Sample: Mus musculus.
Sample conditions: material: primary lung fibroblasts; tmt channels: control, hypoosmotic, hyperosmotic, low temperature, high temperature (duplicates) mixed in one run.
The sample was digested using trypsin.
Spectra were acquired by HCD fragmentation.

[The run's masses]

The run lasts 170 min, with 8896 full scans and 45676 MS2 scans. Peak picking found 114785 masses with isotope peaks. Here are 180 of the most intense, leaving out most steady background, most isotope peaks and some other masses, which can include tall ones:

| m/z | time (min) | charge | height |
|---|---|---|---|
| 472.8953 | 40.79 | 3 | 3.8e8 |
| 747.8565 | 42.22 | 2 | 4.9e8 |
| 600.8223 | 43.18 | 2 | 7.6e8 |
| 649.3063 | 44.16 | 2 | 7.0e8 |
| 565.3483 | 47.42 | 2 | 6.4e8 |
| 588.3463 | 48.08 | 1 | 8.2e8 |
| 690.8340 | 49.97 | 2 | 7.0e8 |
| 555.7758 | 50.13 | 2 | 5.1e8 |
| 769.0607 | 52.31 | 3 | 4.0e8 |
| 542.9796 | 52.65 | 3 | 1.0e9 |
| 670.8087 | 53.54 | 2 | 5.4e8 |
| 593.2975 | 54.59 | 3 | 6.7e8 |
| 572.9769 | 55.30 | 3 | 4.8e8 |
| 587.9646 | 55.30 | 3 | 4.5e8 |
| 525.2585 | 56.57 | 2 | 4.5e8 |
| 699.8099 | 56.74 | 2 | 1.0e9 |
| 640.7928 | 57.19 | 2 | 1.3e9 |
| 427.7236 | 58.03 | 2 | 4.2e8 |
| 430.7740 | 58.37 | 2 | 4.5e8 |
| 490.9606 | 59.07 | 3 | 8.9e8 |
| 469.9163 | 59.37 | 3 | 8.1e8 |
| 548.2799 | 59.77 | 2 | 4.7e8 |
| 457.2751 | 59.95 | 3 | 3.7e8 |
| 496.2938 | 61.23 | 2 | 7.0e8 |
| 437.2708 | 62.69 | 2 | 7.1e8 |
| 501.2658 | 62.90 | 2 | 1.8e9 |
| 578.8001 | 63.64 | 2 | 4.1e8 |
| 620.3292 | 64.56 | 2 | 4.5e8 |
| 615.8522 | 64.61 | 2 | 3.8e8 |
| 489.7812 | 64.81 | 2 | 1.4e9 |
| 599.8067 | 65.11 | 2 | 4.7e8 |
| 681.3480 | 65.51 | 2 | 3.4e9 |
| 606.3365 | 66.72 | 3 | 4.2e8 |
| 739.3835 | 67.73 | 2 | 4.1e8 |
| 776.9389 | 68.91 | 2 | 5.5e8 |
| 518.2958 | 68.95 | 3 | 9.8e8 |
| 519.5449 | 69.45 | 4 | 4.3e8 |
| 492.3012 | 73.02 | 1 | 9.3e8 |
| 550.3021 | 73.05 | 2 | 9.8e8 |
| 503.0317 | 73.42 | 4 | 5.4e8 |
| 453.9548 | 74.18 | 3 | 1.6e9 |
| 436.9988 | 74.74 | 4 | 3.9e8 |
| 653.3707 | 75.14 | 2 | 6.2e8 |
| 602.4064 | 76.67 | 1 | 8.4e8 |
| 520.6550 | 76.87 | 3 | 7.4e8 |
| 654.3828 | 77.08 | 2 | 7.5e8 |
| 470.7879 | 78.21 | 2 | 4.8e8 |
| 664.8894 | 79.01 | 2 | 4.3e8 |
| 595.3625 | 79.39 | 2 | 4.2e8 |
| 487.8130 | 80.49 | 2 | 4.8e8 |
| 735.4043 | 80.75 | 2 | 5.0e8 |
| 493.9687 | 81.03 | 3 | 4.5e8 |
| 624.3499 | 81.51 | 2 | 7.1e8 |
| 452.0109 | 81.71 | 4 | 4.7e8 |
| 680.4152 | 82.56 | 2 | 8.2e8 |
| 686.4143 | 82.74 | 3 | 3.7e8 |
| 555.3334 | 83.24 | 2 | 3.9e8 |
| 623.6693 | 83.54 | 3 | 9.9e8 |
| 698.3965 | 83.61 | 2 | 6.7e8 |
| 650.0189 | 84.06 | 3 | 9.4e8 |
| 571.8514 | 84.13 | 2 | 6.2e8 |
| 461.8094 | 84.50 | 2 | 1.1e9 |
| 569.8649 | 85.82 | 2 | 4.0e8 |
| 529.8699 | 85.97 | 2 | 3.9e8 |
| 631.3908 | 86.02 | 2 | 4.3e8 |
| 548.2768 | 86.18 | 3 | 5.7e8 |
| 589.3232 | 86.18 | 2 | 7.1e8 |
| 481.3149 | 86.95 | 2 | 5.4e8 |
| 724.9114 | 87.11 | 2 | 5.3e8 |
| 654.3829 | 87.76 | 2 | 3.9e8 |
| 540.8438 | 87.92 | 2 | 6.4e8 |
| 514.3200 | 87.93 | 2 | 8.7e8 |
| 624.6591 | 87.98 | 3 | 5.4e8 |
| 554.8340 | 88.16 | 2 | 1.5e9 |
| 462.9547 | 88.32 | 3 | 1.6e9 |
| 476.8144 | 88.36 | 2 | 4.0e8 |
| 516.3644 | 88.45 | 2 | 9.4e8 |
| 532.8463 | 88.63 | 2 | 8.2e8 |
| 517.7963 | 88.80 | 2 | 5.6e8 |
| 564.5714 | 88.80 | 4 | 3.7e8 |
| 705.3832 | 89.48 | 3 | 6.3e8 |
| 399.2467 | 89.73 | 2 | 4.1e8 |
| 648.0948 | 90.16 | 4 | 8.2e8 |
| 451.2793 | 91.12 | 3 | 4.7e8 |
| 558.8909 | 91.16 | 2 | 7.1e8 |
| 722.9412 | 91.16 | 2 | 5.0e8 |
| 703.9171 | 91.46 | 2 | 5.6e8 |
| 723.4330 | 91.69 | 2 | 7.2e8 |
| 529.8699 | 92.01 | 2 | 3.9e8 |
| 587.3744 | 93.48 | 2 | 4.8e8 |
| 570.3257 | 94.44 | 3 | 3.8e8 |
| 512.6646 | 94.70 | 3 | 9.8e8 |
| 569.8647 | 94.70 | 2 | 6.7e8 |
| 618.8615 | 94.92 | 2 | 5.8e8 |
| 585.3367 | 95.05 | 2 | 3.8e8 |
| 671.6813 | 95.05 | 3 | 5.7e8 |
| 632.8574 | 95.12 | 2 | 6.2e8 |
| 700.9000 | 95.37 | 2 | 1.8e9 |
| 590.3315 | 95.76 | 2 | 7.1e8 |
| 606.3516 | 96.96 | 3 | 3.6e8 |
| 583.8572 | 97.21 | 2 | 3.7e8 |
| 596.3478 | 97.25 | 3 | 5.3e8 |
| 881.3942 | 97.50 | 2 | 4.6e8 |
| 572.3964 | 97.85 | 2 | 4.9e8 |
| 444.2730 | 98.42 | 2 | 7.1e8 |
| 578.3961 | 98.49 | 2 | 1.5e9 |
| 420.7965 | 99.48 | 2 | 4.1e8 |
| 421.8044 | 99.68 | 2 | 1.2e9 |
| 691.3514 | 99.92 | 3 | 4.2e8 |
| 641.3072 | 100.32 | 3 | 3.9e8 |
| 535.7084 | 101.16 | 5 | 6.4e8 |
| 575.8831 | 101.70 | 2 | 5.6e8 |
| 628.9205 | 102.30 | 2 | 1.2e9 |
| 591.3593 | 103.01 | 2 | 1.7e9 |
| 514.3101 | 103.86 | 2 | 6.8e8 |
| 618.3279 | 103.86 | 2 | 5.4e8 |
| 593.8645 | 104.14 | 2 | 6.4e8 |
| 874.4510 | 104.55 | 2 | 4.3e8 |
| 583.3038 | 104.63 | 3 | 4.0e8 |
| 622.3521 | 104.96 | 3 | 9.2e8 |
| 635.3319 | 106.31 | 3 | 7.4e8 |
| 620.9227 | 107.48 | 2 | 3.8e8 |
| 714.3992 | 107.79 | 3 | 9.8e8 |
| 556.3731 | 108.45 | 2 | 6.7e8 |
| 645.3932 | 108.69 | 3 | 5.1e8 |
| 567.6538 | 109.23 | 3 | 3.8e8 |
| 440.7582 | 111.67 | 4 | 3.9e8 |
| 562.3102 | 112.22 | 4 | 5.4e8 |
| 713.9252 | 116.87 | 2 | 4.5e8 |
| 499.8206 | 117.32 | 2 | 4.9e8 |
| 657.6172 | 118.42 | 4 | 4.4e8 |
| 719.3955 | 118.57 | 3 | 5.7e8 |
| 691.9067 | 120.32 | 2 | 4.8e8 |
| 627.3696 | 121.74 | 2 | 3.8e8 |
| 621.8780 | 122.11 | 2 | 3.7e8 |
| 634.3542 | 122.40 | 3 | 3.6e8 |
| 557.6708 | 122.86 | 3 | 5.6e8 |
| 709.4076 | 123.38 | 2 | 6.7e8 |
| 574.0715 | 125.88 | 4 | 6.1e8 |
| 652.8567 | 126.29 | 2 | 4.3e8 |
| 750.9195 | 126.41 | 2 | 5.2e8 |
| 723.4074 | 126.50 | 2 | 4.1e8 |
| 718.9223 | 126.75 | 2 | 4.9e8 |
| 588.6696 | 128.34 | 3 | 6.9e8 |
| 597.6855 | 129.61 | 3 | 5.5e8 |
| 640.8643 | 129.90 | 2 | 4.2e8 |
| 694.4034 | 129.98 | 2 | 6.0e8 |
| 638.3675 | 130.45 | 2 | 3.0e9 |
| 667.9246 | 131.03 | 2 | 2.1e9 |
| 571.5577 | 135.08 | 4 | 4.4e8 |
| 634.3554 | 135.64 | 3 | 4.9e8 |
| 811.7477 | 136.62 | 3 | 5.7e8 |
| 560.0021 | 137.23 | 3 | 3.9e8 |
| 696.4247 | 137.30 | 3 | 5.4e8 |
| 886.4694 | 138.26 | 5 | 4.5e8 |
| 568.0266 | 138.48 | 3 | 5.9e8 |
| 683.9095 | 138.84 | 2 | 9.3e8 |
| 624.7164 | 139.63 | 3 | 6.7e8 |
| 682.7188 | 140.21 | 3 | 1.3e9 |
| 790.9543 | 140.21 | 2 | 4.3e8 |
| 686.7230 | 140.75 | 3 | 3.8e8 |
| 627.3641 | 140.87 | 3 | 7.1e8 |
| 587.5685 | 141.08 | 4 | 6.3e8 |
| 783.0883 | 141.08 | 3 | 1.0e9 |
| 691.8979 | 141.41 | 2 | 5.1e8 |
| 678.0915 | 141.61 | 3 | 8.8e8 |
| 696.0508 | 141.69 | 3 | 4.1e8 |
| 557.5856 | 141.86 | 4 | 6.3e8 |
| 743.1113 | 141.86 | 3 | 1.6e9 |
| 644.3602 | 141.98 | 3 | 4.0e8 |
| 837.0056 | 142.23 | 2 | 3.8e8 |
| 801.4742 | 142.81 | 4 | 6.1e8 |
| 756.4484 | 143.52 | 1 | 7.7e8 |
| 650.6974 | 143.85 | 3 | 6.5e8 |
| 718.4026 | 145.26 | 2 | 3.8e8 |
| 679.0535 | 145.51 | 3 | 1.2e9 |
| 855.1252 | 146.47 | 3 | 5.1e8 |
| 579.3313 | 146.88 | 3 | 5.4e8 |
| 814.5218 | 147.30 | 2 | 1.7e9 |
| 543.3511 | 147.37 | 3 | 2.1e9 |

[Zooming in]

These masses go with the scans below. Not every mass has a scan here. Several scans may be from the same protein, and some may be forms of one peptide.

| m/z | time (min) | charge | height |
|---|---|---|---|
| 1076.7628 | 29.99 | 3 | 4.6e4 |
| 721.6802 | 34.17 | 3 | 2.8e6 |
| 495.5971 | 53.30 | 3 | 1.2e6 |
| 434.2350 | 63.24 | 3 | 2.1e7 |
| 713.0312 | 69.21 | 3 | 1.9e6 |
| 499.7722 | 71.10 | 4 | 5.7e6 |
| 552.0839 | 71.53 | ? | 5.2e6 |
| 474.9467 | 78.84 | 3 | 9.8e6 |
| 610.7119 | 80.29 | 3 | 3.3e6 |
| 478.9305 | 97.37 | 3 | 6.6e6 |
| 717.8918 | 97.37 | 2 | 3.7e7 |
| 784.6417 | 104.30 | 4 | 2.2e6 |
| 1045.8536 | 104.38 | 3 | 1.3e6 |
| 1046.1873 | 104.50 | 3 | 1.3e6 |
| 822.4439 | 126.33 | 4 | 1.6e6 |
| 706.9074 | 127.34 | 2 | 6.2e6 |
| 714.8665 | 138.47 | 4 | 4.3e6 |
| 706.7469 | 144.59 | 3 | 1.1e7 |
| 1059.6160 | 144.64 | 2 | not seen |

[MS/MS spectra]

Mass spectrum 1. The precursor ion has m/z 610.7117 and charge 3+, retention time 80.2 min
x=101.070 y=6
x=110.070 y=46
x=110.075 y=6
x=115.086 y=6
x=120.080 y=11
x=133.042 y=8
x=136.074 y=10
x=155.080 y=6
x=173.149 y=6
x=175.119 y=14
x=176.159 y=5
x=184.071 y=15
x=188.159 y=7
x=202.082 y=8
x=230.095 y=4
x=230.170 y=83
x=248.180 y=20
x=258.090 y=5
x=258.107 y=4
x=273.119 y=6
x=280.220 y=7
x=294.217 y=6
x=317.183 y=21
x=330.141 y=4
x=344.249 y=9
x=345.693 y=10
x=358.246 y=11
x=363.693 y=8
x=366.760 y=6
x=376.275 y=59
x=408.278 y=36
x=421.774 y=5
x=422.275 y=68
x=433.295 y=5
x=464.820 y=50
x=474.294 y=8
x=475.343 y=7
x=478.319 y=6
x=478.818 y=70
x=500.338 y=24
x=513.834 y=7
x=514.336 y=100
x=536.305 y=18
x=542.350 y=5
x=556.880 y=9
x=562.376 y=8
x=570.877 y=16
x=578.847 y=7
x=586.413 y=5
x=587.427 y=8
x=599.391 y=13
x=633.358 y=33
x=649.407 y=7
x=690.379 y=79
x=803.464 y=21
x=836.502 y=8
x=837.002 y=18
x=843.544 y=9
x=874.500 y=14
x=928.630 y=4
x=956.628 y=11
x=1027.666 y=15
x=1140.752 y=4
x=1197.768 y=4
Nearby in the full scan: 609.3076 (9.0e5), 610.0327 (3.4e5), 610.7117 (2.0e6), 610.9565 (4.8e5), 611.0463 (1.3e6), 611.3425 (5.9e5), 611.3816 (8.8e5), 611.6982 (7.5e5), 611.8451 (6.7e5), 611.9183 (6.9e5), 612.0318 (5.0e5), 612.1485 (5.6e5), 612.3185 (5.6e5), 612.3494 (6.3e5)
Sequence: [+229.1629]-K[+229.1629]QQLAIGPC[+57.0215]K[+229.1629] - 99%
Protein: Arf-GAP with GTPase, ANK repeat and PH domain-containing protein 3 (Agap3, Q8VHH5)
Labelled peaks: b5²⁺ at 514.336; intact tag at 230.170; y4 at 690.379; b4²⁺ at 478.818; b3²⁺ at 422.275; y1 at 376.275; y3 at 633.358; y5 at 803.464; y3²⁺ at 317.183; y2 at 536.305; b6²⁺ at 570.877; b5 at 1027.666; y6 at 874.500; b7²⁺ at 599.391; b4 at 956.628; b2²⁺ at 358.246; y4²⁺ at 345.693; b3 at 843.544; imm C(cam) at 133.042; b1 at 587.427; int GP at 155.080; b1²⁺ at 294.217; imm Q at 101.070; int PC[+57.0215] at 258.090; int PC[+57.0215]-CO at 230.095; b7 at 1197.768; b6 at 1140.752; a4 at 928.630

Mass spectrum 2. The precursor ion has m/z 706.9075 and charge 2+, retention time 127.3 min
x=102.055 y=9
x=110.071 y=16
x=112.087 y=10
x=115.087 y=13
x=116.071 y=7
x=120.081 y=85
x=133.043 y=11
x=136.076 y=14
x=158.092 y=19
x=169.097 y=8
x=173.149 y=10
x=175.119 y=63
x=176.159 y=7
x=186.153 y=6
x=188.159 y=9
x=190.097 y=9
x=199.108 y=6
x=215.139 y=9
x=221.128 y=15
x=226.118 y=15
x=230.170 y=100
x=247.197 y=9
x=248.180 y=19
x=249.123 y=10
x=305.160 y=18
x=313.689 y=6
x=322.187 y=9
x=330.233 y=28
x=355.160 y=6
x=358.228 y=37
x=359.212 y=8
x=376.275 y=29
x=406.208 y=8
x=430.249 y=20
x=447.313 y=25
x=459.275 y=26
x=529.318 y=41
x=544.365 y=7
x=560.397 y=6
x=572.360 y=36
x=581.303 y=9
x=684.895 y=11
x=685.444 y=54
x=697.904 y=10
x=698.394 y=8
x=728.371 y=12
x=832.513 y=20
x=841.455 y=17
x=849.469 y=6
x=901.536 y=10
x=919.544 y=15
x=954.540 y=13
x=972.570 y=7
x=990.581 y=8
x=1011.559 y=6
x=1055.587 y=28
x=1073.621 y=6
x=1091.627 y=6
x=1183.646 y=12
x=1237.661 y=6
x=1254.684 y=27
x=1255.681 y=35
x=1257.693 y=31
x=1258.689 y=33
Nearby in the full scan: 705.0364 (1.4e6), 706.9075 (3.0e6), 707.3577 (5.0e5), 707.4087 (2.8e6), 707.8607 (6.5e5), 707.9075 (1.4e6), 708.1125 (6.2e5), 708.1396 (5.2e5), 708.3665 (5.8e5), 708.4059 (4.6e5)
Sequence: [+229.1629]-QTLLFSATFR - 99%
Protein: ATP-dependent RNA helicase DDX42 (Ddx42, Q810A7)
Labelled peaks: intact tag at 230.170; imm F at 120.081; y1 at 175.119; b4 at 685.444; b1 at 358.228; b3 at 572.360; y9 at 1055.587; a1 at 330.233; b2 at 459.275; b5 at 832.513; y1-NH3 at 158.092; y2-NH3 at 305.160; y7 at 841.455; b6 at 919.544; int TF-CO at 221.128; y8 at 954.540; y6 at 728.371; int TF at 249.123; parent-H2O²⁺ at 697.904; b6-H2O at 901.536; imm R-NH3 at 112.087; int TL at 215.139; y2 at 322.187; y5 at 581.303; y3-NH3 at 406.208; b7 at 990.581; parent-NH3²⁺ at 698.394; a3 at 544.365; b7-H2O at 972.570; b8-H2O at 1073.621; b8 at 1091.627

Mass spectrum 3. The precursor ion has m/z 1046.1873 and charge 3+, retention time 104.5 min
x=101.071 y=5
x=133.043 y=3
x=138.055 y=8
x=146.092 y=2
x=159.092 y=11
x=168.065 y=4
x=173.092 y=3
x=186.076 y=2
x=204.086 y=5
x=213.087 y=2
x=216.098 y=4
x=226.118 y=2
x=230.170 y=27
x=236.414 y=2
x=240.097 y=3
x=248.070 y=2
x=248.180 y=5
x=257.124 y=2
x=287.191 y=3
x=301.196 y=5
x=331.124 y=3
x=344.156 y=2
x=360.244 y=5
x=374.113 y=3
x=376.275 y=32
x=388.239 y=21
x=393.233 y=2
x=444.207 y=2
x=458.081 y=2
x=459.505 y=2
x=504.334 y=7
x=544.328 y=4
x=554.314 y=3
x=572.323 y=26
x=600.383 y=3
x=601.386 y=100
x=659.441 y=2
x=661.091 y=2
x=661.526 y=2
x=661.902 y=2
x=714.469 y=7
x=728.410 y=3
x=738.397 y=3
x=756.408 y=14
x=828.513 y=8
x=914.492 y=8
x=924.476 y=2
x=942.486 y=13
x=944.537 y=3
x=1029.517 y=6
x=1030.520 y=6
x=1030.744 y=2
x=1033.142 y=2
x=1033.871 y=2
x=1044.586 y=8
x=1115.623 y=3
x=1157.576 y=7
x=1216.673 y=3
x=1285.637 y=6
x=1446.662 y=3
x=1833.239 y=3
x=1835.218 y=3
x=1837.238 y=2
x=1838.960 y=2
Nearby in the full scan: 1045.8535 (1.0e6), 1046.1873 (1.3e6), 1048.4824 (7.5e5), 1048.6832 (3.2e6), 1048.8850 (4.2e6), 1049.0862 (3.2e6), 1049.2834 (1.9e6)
Sequence: [+229.1629]-GTPSPSWSQQC[+57.0215]SGSLETATDNLPQK[+229.1629] picked at isotope +2 - 99%
Protein: Protein Shroom3 (Shroom3, Q9QXN0)
Labelled peaks: y3 at 601.386; y1 at 376.275; intact tag at 230.170; b4 at 572.323; b2 at 388.239; b6 at 756.408; b7 at 942.486; imm W at 159.092; a7 at 914.492; y5 at 828.513; y7 at 1044.586; y2 at 504.334; y4 at 714.469; b9 at 1157.576; b8 13C at 1030.520; b8 at 1029.517; b10 at 1285.637; a2 at 360.244; y3²⁺ at 301.196; imm Q at 101.071; a4 at 544.328; int SQ at 216.098; b1 at 287.191; int TA at 173.092; y9 at 1216.673; imm C(cam) at 133.043; b6-H2O at 738.397; int TDN at 331.124; y8 at 1115.623; a6 at 728.410; b4-H2O at 554.314; int SQQ at 344.156; int TDNL at 444.207; int C[+57.0215]S at 248.070; int PQ at 226.118; b7-H2O at 924.476; int QQ at 257.124

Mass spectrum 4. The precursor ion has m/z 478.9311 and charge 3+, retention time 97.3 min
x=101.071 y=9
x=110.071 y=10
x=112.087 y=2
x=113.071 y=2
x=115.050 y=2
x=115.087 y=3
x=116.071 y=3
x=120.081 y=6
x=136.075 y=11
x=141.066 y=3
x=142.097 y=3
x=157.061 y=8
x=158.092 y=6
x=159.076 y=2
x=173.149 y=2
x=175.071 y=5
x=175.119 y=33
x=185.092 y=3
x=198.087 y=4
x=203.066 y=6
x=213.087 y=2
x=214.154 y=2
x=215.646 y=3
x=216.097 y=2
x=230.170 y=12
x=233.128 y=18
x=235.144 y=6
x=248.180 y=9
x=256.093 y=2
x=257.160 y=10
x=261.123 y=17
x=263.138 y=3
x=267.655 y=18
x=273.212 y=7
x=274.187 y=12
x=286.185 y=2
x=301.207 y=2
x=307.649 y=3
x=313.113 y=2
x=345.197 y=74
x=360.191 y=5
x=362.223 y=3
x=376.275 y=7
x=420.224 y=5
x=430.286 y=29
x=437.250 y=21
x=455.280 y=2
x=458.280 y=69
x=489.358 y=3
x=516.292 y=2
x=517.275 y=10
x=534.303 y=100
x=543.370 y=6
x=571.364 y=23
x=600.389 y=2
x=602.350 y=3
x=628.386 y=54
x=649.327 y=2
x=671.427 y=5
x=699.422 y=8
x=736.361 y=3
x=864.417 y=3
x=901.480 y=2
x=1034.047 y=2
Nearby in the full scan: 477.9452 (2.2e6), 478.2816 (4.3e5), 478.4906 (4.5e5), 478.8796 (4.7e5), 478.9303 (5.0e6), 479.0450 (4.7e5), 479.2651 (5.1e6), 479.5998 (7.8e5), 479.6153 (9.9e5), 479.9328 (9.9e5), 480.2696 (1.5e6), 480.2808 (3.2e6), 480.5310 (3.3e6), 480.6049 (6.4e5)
Sequence: [+229.1629]-DILGASDPYVR - 99%
Protein: E3 ubiquitin-protein ligase NEDD4 (Nedd4, P46935)
Labelled peaks: y4 at 534.303; b1 at 345.197; b2 at 458.280; b4 at 628.386; y1 at 175.119; a2 at 430.286; b3 at 571.364; y3 at 437.250; int PY-CO at 233.128; y4²⁺ at 267.655; int PY at 261.123; intact tag at 230.170; y2 at 274.187; imm Y at 136.075; y2-NH3 at 257.160; y4-NH3 at 517.275; b5 at 699.422; int YV-CO at 235.144; int SD at 203.066; y1-NH3 at 158.092; a3 at 543.370; int SD-CO at 175.071; y3-NH3 at 420.224; a5 at 671.427; int PYV at 360.191; int GAS-H2O at 198.087; int YV at 263.138; y6 at 736.361; int AS-H2O at 141.066; y8 at 864.417; int DP-CO at 185.092; imm R-NH3 at 112.087; y5 at 649.327; int AS at 159.076; int GAS at 216.097; a4 at 600.389; y4-H2O at 516.292; int DP at 213.087; b7 at 901.480

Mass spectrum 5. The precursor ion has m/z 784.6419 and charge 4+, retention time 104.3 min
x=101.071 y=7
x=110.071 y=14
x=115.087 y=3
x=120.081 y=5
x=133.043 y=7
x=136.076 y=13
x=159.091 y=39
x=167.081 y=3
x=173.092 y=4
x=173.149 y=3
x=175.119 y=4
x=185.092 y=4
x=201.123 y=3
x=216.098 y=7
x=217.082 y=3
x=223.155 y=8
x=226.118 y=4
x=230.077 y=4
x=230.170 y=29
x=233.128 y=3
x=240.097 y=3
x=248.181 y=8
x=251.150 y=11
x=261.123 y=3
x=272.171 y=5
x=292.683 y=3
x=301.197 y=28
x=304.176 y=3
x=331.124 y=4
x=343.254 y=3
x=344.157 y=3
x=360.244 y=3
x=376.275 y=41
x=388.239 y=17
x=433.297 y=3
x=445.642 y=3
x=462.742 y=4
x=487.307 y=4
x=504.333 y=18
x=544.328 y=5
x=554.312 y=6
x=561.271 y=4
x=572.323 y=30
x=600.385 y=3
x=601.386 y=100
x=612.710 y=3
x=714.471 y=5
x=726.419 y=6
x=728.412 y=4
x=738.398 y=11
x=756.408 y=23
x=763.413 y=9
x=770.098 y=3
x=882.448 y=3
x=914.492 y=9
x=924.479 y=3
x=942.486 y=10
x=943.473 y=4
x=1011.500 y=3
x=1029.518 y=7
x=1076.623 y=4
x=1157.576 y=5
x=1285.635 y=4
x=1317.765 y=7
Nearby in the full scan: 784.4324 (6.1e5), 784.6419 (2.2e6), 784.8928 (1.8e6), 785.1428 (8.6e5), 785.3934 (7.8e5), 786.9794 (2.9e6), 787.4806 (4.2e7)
Sequence: [+229.1629]-GTPSPSWSQQC[+57.0215]SGSLETATDNLPQK[+229.1629] picked at isotope +1 - 90%
Protein: Protein Shroom3 (Shroom3, Q9QXN0)
Labelled peaks: y3 at 601.386; y1 at 376.275; imm W at 159.091; b4 at 572.323; intact tag at 230.170; y3²⁺ at 301.197; b6 at 756.408; y2 at 504.333; b2 at 388.239; b6-H2O at 738.398; b7 at 942.486; a7 at 914.492; b8 at 1029.518; imm C(cam) at 133.043; imm Q at 101.071; int SQ at 216.098; b4-H2O at 554.312; y4 at 714.471; a4 at 544.328; b9 at 1157.576; a6 at 728.412; int TDN at 331.124; y2-NH3 at 487.307; int PS at 185.092; int DN at 230.077; int PQ at 226.118; b10 at 1285.635; int TA at 173.092; a2 at 360.244; int TD at 217.082; int SQQ at 344.157; int PS-H2O at 167.081; b8-H2O at 1011.500; y3-NH3²⁺ at 292.683; int SL at 201.123; b7-H2O at 924.479

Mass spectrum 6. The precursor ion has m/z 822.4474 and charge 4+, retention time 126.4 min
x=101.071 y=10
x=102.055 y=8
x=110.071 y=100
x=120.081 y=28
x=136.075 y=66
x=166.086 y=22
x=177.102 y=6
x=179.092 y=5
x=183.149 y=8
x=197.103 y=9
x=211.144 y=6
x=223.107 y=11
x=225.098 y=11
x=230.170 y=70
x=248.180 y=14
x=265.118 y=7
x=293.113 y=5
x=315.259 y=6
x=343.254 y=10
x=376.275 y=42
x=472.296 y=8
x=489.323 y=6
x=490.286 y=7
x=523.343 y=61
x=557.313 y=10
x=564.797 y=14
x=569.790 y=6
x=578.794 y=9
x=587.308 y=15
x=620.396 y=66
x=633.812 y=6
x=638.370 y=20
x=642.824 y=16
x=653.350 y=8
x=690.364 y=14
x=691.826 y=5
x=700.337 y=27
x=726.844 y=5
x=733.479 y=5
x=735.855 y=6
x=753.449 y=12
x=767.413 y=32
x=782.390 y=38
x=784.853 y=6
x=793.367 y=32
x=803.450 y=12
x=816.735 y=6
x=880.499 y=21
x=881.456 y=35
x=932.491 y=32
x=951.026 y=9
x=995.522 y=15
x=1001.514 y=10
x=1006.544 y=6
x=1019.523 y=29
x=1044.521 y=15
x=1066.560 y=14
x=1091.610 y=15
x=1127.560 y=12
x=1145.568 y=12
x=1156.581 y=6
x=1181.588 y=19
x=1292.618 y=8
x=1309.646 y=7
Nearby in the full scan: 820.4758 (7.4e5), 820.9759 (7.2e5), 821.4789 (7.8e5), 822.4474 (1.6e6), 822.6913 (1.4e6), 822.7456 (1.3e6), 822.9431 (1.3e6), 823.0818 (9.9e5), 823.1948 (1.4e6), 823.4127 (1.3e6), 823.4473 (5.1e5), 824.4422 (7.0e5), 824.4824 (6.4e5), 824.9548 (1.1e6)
Sequence: none found

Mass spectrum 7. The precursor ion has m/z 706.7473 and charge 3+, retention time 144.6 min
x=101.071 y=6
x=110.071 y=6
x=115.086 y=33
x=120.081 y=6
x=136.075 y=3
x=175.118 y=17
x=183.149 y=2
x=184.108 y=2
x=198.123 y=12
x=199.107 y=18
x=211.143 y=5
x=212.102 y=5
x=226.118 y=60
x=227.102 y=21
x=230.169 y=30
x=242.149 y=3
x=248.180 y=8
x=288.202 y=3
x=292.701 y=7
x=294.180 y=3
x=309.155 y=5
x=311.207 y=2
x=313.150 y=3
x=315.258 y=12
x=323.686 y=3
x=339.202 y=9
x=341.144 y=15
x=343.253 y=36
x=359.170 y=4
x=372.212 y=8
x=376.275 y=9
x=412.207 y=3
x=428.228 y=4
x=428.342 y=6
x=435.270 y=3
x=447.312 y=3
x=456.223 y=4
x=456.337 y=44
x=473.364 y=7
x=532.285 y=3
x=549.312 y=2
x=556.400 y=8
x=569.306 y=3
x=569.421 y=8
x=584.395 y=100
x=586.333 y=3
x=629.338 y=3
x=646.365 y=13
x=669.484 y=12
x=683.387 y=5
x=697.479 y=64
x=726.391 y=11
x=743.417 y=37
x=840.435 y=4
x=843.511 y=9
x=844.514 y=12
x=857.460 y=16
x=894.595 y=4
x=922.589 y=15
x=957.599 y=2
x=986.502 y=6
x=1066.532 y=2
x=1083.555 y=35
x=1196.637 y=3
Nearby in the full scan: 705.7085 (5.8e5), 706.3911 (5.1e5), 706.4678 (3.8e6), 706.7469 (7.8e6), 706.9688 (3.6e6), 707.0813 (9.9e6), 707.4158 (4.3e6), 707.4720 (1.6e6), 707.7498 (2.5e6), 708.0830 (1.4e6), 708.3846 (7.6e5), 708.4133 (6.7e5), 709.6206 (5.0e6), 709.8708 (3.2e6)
Sequence: [+229.1629]-LIQIPQLPENPPNFLR - 99%
Protein: Huntingtin-interacting protein 1 (Hip1, Q8VD75)
Labelled peaks: b3 at 584.395; b4 at 697.479; int PQ at 226.118; b2 at 456.337; y6 at 743.417; b1 at 343.253; y9 at 1083.555; intact tag at 230.169; int PE at 227.102; int PE-CO at 199.107; y1 at 175.118; y7 at 857.460; b6 at 922.589; int PEN at 341.144; y5 at 646.365; a4 at 669.484; int PQ-CO at 198.123; a1 at 315.258; y6-NH3 at 726.391; int QIP at 339.202; y6²⁺ at 372.212; a3 at 556.400; imm F at 120.081; imm Q at 101.071; y8 at 986.502; a2 at 428.342; int NP at 212.102; int IP at 211.143; int NPP at 309.155; int PNF at 359.170; int PPNF at 456.223; a6 at 894.595; y7-NH3 at 840.435; int PPNFL at 569.306; y3 at 435.270; int IQ at 242.149; y5²⁺ at 323.686; y2 at 288.202; y5-NH3 at 629.338; y10 at 1196.637; y4-NH3 at 532.285; int NP-CO at 184.108; y9-NH3 at 1066.532; y4 at 549.312; int IP-CO at 183.149

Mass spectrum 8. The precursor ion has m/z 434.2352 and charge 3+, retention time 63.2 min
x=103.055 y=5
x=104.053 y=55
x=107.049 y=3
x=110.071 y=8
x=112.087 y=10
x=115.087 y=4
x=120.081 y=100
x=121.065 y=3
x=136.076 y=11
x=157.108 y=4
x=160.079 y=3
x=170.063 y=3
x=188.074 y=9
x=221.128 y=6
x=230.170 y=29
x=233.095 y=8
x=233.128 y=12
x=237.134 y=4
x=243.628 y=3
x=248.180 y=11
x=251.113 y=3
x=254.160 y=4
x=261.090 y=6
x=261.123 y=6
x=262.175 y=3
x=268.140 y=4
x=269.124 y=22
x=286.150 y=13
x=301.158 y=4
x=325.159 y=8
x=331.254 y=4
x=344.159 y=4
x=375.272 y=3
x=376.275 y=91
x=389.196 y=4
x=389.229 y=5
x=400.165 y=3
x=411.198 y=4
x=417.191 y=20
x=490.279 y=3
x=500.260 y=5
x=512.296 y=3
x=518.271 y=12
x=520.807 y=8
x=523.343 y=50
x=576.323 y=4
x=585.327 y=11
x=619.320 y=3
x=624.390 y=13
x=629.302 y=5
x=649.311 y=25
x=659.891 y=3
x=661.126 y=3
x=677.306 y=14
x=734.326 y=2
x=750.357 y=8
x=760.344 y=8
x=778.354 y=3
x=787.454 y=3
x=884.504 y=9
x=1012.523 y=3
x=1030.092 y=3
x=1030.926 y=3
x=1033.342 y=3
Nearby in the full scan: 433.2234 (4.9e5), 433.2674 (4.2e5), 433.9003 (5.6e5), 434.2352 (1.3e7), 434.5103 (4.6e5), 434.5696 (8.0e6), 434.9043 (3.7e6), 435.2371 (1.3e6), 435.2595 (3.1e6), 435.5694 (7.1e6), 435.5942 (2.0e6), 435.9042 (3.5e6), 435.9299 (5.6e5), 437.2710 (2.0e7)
Sequence: MERPYTFK[+229.1629] - 99%
Protein: E3 ubiquitin-protein ligase NEDD4 (Nedd4, P46935) (or a close relative)
Labelled peaks: imm F at 120.081; y1 at 376.275; imm M at 104.053; y2 at 523.343; intact tag at 230.170; a5 at 649.311; b3 at 417.191; b5 at 677.306; y3 at 624.390; int ER at 286.150; int PY-CO at 233.128; int RPYT at 518.271; imm Y at 136.076; y7²⁺ at 585.327; imm R-NH3 at 112.087; y5 at 884.504; a6 at 750.357; a2 at 233.095; b6-H2O at 760.344; y6²⁺ at 520.807; int PY at 261.123; b2 at 261.090; a3 at 389.196; y7-H2O²⁺ at 576.323; int ER-H2O at 268.140; int RP at 254.160; y4 at 787.454; y6-NH3²⁺ at 512.296; b3-NH3 at 400.165; b6 at 778.354; y2²⁺ at 262.175

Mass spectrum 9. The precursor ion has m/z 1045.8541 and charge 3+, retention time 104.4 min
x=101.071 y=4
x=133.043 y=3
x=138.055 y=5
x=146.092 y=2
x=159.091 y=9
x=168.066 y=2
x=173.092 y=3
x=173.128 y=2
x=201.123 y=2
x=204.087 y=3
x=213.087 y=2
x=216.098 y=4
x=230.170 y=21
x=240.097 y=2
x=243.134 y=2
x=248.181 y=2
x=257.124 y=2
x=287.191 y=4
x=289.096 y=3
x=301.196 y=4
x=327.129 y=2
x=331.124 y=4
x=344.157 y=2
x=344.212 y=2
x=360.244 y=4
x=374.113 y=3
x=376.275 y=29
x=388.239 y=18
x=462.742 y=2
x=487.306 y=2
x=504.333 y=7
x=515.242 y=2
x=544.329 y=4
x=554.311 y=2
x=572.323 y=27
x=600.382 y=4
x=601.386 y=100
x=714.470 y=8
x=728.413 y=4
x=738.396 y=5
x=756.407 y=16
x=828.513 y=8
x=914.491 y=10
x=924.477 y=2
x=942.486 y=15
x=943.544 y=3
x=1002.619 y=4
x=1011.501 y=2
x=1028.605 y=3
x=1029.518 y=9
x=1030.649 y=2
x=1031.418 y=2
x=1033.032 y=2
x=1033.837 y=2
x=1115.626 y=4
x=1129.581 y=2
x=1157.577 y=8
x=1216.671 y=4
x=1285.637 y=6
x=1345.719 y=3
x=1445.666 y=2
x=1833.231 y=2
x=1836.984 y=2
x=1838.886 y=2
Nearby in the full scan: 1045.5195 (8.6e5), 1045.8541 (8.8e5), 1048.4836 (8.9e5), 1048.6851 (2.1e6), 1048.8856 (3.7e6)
Sequence: [+229.1629]-GTPSPSWSQQC[+57.0215]SGSLETATDNLPQK[+229.1629] picked at isotope +1 - 99%
Protein: Protein Shroom3 (Shroom3, Q9QXN0)
Labelled peaks: y3 at 601.386; y1 at 376.275; b4 at 572.323; intact tag at 230.170; b2 at 388.239; b6 at 756.407; b7 at 942.486; a7 at 914.491; imm W at 159.091; b8 at 1029.518; y4 at 714.470; y5 at 828.513; b9 at 1157.577; y2 at 504.333; b10 at 1285.637; b6-H2O at 738.396; y8 at 1115.626; y9 at 1216.671; a2 at 360.244; imm Q at 101.071; a4 at 544.329; y3²⁺ at 301.196; a6 at 728.413; int SQ at 216.098; int TDN at 331.124; b1 at 287.191; y6 at 943.544; imm C(cam) at 133.043; int TA at 173.092; int QC[+57.0215] at 289.096; y10 at 1345.719; b4-H2O at 554.311; b11 at 1445.666; a9 at 1129.581; int SQQ at 344.157; int QQ at 257.124; b7-H2O at 924.477; b8-H2O at 1011.501; int SL at 201.123; int LE at 243.134; y2-NH3 at 487.306; int SL-CO at 173.128

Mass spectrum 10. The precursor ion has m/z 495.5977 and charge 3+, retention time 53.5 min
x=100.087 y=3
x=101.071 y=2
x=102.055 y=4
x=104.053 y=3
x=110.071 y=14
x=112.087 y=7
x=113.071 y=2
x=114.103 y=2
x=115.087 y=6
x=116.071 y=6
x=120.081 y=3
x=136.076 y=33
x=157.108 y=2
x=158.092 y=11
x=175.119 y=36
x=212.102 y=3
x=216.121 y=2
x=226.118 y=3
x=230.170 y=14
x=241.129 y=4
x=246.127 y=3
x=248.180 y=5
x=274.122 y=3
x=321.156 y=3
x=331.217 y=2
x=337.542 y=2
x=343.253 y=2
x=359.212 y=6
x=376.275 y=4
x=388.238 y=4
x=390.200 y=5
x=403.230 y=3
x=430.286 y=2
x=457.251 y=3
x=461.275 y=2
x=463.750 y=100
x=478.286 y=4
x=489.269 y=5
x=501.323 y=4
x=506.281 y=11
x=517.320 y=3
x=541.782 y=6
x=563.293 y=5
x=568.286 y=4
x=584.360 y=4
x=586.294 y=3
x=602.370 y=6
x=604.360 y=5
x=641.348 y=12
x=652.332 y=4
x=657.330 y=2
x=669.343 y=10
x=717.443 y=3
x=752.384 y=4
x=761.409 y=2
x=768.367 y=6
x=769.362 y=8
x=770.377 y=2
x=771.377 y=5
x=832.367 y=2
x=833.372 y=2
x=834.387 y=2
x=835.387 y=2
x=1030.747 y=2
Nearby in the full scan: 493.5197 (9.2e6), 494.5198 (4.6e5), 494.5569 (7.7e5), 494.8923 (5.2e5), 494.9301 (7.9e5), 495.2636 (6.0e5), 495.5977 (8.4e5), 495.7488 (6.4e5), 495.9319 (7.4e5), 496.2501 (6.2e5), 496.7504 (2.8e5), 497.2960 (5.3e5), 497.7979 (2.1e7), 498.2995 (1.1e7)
Sequence: [+229.1629]-LSSSSSAAPQYR picked at isotope +2 - 99%
Protein: Protein Shroom3 (Shroom3, Q9QXN0)
Labelled peaks: y1 at 175.119; imm Y at 136.076; intact tag at 230.170; y1-NH3 at 158.092; imm R-NH3 at 112.087; y4 at 563.293; y2-NH3 at 321.156; b3 at 517.320; imm Q at 101.071; b2 at 430.286; y1-H2O at 157.108; b1 at 343.253

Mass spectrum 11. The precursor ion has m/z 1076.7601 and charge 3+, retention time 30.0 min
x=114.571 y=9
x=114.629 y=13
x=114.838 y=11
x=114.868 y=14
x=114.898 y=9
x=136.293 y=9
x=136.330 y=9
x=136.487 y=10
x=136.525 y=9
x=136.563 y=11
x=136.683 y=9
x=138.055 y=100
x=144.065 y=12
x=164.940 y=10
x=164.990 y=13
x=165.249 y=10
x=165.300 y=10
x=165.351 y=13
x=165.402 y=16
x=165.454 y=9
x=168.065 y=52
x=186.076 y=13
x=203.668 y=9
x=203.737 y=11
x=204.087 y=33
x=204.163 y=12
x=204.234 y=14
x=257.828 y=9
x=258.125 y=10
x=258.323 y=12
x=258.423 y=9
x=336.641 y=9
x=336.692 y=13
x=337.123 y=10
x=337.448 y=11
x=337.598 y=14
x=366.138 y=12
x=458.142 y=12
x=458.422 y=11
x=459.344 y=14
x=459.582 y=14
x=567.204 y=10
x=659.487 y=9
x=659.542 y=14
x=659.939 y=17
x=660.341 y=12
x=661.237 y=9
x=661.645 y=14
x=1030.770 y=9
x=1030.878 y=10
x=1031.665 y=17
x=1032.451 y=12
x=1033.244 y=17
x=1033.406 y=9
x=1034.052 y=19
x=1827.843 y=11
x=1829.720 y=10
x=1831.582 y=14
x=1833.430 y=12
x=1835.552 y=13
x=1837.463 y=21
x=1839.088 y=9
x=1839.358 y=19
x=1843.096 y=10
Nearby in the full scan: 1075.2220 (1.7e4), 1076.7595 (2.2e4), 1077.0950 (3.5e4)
Sequence: unassigned

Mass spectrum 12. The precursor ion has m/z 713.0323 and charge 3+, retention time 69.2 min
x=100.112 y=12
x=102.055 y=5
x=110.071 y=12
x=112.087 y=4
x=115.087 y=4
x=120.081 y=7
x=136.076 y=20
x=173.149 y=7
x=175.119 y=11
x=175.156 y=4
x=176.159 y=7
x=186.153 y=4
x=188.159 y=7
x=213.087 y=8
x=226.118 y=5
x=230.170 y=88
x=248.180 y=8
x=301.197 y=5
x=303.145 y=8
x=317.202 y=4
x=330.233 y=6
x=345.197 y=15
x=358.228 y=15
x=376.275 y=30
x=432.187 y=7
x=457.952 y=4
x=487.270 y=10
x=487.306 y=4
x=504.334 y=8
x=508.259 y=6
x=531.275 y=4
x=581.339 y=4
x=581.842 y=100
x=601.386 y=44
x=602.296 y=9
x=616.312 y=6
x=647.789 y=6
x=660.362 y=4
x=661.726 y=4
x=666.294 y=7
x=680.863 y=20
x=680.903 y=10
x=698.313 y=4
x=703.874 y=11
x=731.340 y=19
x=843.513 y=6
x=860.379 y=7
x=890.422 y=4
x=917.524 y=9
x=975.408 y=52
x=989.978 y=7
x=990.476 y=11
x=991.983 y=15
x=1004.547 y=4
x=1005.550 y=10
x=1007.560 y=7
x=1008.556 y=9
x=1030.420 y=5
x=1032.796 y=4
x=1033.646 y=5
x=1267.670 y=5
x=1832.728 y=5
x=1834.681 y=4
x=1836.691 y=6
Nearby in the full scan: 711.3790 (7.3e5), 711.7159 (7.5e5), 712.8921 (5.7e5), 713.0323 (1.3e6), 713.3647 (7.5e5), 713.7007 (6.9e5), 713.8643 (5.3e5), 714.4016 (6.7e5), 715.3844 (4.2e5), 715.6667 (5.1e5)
Sequence: [+229.1629]-QEEDEDYRELPQK[+229.1629] - 99%
Protein: Zinc finger protein 512 (Znf512, Q69Z99)
Labelled peaks: y7²⁺ at 581.842; intact tag at 230.170; b6 at 975.408; y3 at 601.386; y1 at 376.275; imm Y at 136.076; b4 at 731.340; b1 at 358.228; y9²⁺ at 703.874; b2 at 487.270; y2 at 504.334; b5 at 860.379; b3 at 616.312; y5 at 843.513; b8²⁺ at 647.789; a1 at 330.233; int PQ at 226.118; imm E at 102.055; y3²⁺ at 301.197; imm R-NH3 at 112.087; y2-NH3 at 487.306

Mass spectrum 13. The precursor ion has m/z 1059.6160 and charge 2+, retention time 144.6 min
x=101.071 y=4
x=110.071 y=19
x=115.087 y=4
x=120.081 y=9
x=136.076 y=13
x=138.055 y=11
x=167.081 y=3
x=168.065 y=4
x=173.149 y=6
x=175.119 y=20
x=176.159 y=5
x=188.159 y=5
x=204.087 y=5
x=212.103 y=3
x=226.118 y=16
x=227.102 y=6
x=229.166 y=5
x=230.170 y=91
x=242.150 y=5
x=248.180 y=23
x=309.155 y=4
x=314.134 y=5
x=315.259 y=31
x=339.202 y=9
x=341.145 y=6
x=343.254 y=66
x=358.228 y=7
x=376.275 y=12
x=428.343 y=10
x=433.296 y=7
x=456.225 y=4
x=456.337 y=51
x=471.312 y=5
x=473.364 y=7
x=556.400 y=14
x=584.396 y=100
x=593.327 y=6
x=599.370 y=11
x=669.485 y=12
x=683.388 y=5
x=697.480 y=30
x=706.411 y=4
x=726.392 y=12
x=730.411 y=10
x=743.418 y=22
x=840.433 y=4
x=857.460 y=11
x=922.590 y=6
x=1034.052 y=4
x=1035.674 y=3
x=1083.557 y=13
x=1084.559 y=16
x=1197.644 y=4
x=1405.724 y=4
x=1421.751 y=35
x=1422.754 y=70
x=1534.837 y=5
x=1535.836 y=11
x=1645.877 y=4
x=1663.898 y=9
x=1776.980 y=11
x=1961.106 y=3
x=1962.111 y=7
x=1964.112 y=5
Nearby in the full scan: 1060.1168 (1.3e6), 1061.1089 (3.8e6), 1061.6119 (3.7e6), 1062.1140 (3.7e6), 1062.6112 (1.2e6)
Same neutral mass as scan 7, at another charge and at about the same time. Shared peaks include that scan's b2, b3, b4, b6, y1, y6, y7 and y9.
Sequence: [+229.1629]-LIQIPQLPENPPNFLR - 99%
Protein: Huntingtin-interacting protein 1 (Hip1, Q8VD75)
Labelled peaks: b3 at 584.396; intact tag at 230.170; b1 at 343.254; b2 at 456.337; y12 at 1421.751; a1 at 315.259; b4 at 697.480; y6 at 743.418; y1 at 175.119; int PQ at 226.118; y9 13C at 1084.559; a3 at 556.400; y9 at 1083.557; y6-NH3 at 726.392; a4 at 669.485; y7 at 857.460; a2 at 428.343; int QIP at 339.202; imm F at 120.081; int PE at 227.102; b6 at 922.590; int PEN at 341.145; int IQ at 242.150; y13 at 1534.837; y7-NH3 at 840.433; int NPP at 309.155; y14-NH3 at 1645.877; int PPNF at 456.225; imm Q at 101.071; b7 at 1035.674; int NP at 212.103

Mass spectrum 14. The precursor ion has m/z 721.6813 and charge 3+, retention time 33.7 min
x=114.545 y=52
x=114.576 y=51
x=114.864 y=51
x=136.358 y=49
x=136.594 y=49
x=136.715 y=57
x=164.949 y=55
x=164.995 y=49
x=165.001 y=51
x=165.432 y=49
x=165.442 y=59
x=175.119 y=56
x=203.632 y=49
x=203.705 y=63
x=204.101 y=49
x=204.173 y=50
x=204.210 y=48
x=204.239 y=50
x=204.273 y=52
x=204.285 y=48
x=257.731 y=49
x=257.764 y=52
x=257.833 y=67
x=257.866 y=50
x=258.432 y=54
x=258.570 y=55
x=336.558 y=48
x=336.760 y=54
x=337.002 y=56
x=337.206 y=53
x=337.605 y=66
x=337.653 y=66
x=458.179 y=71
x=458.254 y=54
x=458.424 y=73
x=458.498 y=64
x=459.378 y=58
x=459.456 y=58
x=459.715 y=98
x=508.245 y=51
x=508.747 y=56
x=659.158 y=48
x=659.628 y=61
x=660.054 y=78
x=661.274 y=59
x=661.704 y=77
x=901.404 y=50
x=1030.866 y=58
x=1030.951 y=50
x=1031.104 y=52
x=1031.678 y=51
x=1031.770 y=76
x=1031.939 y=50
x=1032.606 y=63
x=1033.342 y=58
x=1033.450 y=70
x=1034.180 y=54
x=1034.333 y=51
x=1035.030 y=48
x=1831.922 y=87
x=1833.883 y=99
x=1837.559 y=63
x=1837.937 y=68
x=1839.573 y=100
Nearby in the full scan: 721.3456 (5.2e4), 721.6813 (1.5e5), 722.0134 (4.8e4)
Sequence: unknown

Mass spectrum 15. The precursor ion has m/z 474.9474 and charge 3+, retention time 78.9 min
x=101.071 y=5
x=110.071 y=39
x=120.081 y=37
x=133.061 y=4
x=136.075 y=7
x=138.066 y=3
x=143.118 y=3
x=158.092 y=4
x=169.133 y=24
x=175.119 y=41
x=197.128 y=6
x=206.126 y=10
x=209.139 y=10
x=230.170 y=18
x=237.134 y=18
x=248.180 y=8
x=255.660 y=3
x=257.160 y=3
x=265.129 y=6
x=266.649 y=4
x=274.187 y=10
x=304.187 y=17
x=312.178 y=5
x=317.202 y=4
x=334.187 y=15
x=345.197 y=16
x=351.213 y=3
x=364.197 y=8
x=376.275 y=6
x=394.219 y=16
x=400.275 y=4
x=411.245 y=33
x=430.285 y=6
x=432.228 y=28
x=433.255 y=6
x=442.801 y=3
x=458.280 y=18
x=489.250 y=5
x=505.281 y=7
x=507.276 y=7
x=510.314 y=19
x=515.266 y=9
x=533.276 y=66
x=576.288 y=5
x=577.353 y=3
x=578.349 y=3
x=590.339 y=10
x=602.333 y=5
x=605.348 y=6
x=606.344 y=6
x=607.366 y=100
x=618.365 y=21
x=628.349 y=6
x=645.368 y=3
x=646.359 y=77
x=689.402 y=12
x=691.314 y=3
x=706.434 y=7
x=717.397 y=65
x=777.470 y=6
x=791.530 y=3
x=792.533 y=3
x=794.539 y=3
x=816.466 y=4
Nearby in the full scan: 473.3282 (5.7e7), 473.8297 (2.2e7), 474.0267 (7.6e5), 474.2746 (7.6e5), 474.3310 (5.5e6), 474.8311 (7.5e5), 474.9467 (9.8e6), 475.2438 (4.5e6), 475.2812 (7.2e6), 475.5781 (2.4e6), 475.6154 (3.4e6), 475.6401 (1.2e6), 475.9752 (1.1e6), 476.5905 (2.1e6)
Sequence: [+229.1629]-SDTLAVPVHVR - 99%
Protein: Protein Shroom3 (Shroom3, Q9QXN0)
Labelled peaks: y5 at 607.366; b4 at 646.359; b3 at 533.276; b5 at 717.397; y1 at 175.119; imm H at 110.071; y3 at 411.245; b2 at 432.228; int VP-CO at 169.133; a4 at 618.365; y4 at 510.314; intact tag at 230.170; int VH at 237.134; y5²⁺ at 304.187; y3-NH3 at 394.219; int PVH at 334.187; y6-NH3 at 689.402; y5-NH3 at 590.339; y2 at 274.187; y3²⁺ at 206.126; int VH-CO at 209.139; b3-H2O at 515.266; a3 at 505.281; y6 at 706.434; b4-H2O at 628.349; y7 at 777.470; int VPVH at 433.255; int VP at 197.128; y1-NH3 at 158.092; b1 at 317.202; b6 at 816.466; y2-NH3 at 257.160; y4²⁺ at 255.660

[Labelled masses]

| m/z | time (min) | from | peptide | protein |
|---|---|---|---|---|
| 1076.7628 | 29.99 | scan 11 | unknown | - |
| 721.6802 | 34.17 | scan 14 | unknown | - |
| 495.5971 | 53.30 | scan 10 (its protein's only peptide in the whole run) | [+229.1629]-LSSSSSAAPQYR picked at isotope +2 | Shroom3 (rests on one peptide) |
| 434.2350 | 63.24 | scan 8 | MERPYTFK[+229.1629] | Nedd4 (or a close relative) |
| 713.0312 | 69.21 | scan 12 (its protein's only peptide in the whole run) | [+229.1629]-QEEDEDYRELPQK[+229.1629] | Znf512 (rests on one peptide) |
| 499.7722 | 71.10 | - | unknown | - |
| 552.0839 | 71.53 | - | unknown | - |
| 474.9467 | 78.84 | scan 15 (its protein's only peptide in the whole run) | [+229.1629]-SDTLAVPVHVR | Shroom3 (rests on one peptide) |
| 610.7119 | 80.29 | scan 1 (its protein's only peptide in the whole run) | [+229.1629]-K[+229.1629]QQLAIGPC[+57.0215]K[+229.1629] | Agap3 (rests on one peptide) |
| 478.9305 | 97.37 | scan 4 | [+229.1629]-DILGASDPYVR | Nedd4 |
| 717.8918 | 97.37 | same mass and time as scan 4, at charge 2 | [+229.1629]-DILGASDPYVR | Nedd4 |
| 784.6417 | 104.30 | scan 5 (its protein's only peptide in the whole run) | [+229.1629]-GTPSPSWSQQC[+57.0215]SGSLETATDNLPQK[+229.1629] picked at isotope +1 | Shroom3 (rests on one peptide) |
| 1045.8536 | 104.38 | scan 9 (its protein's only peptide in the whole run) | [+229.1629]-GTPSPSWSQQC[+57.0215]SGSLETATDNLPQK[+229.1629] picked at isotope +1 | Shroom3 (rests on one peptide) |
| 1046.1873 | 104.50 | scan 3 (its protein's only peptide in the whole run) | [+229.1629]-GTPSPSWSQQC[+57.0215]SGSLETATDNLPQK[+229.1629] picked at isotope +2 | Shroom3 (rests on one peptide) |
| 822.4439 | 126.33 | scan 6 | unknown | - |
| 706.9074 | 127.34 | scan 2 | [+229.1629]-QTLLFSATFR | Ddx42 |
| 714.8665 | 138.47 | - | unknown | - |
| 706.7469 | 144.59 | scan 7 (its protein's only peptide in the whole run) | [+229.1629]-LIQIPQLPENPPNFLR | Hip1 (rests on one peptide) |
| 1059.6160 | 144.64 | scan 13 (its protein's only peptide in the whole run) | [+229.1629]-LIQIPQLPENPPNFLR | Hip1 (rests on one peptide) |

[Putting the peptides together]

- Scans 3, 5, 9, 10 and 15: 3 peptides of Protein Shroom3 (Shroom3, Q9QXN0). These scans cover residues 355-379, 754-765 and 1227-1237 of its 1986 residues.
- Scans 4 and 8: 2 peptides of E3 ubiquitin-protein ligase NEDD4 (Nedd4, P46935). These scans cover residues 94-104 and 179-186 of its 887 residues. 1 of the peptides could also come from a close relative.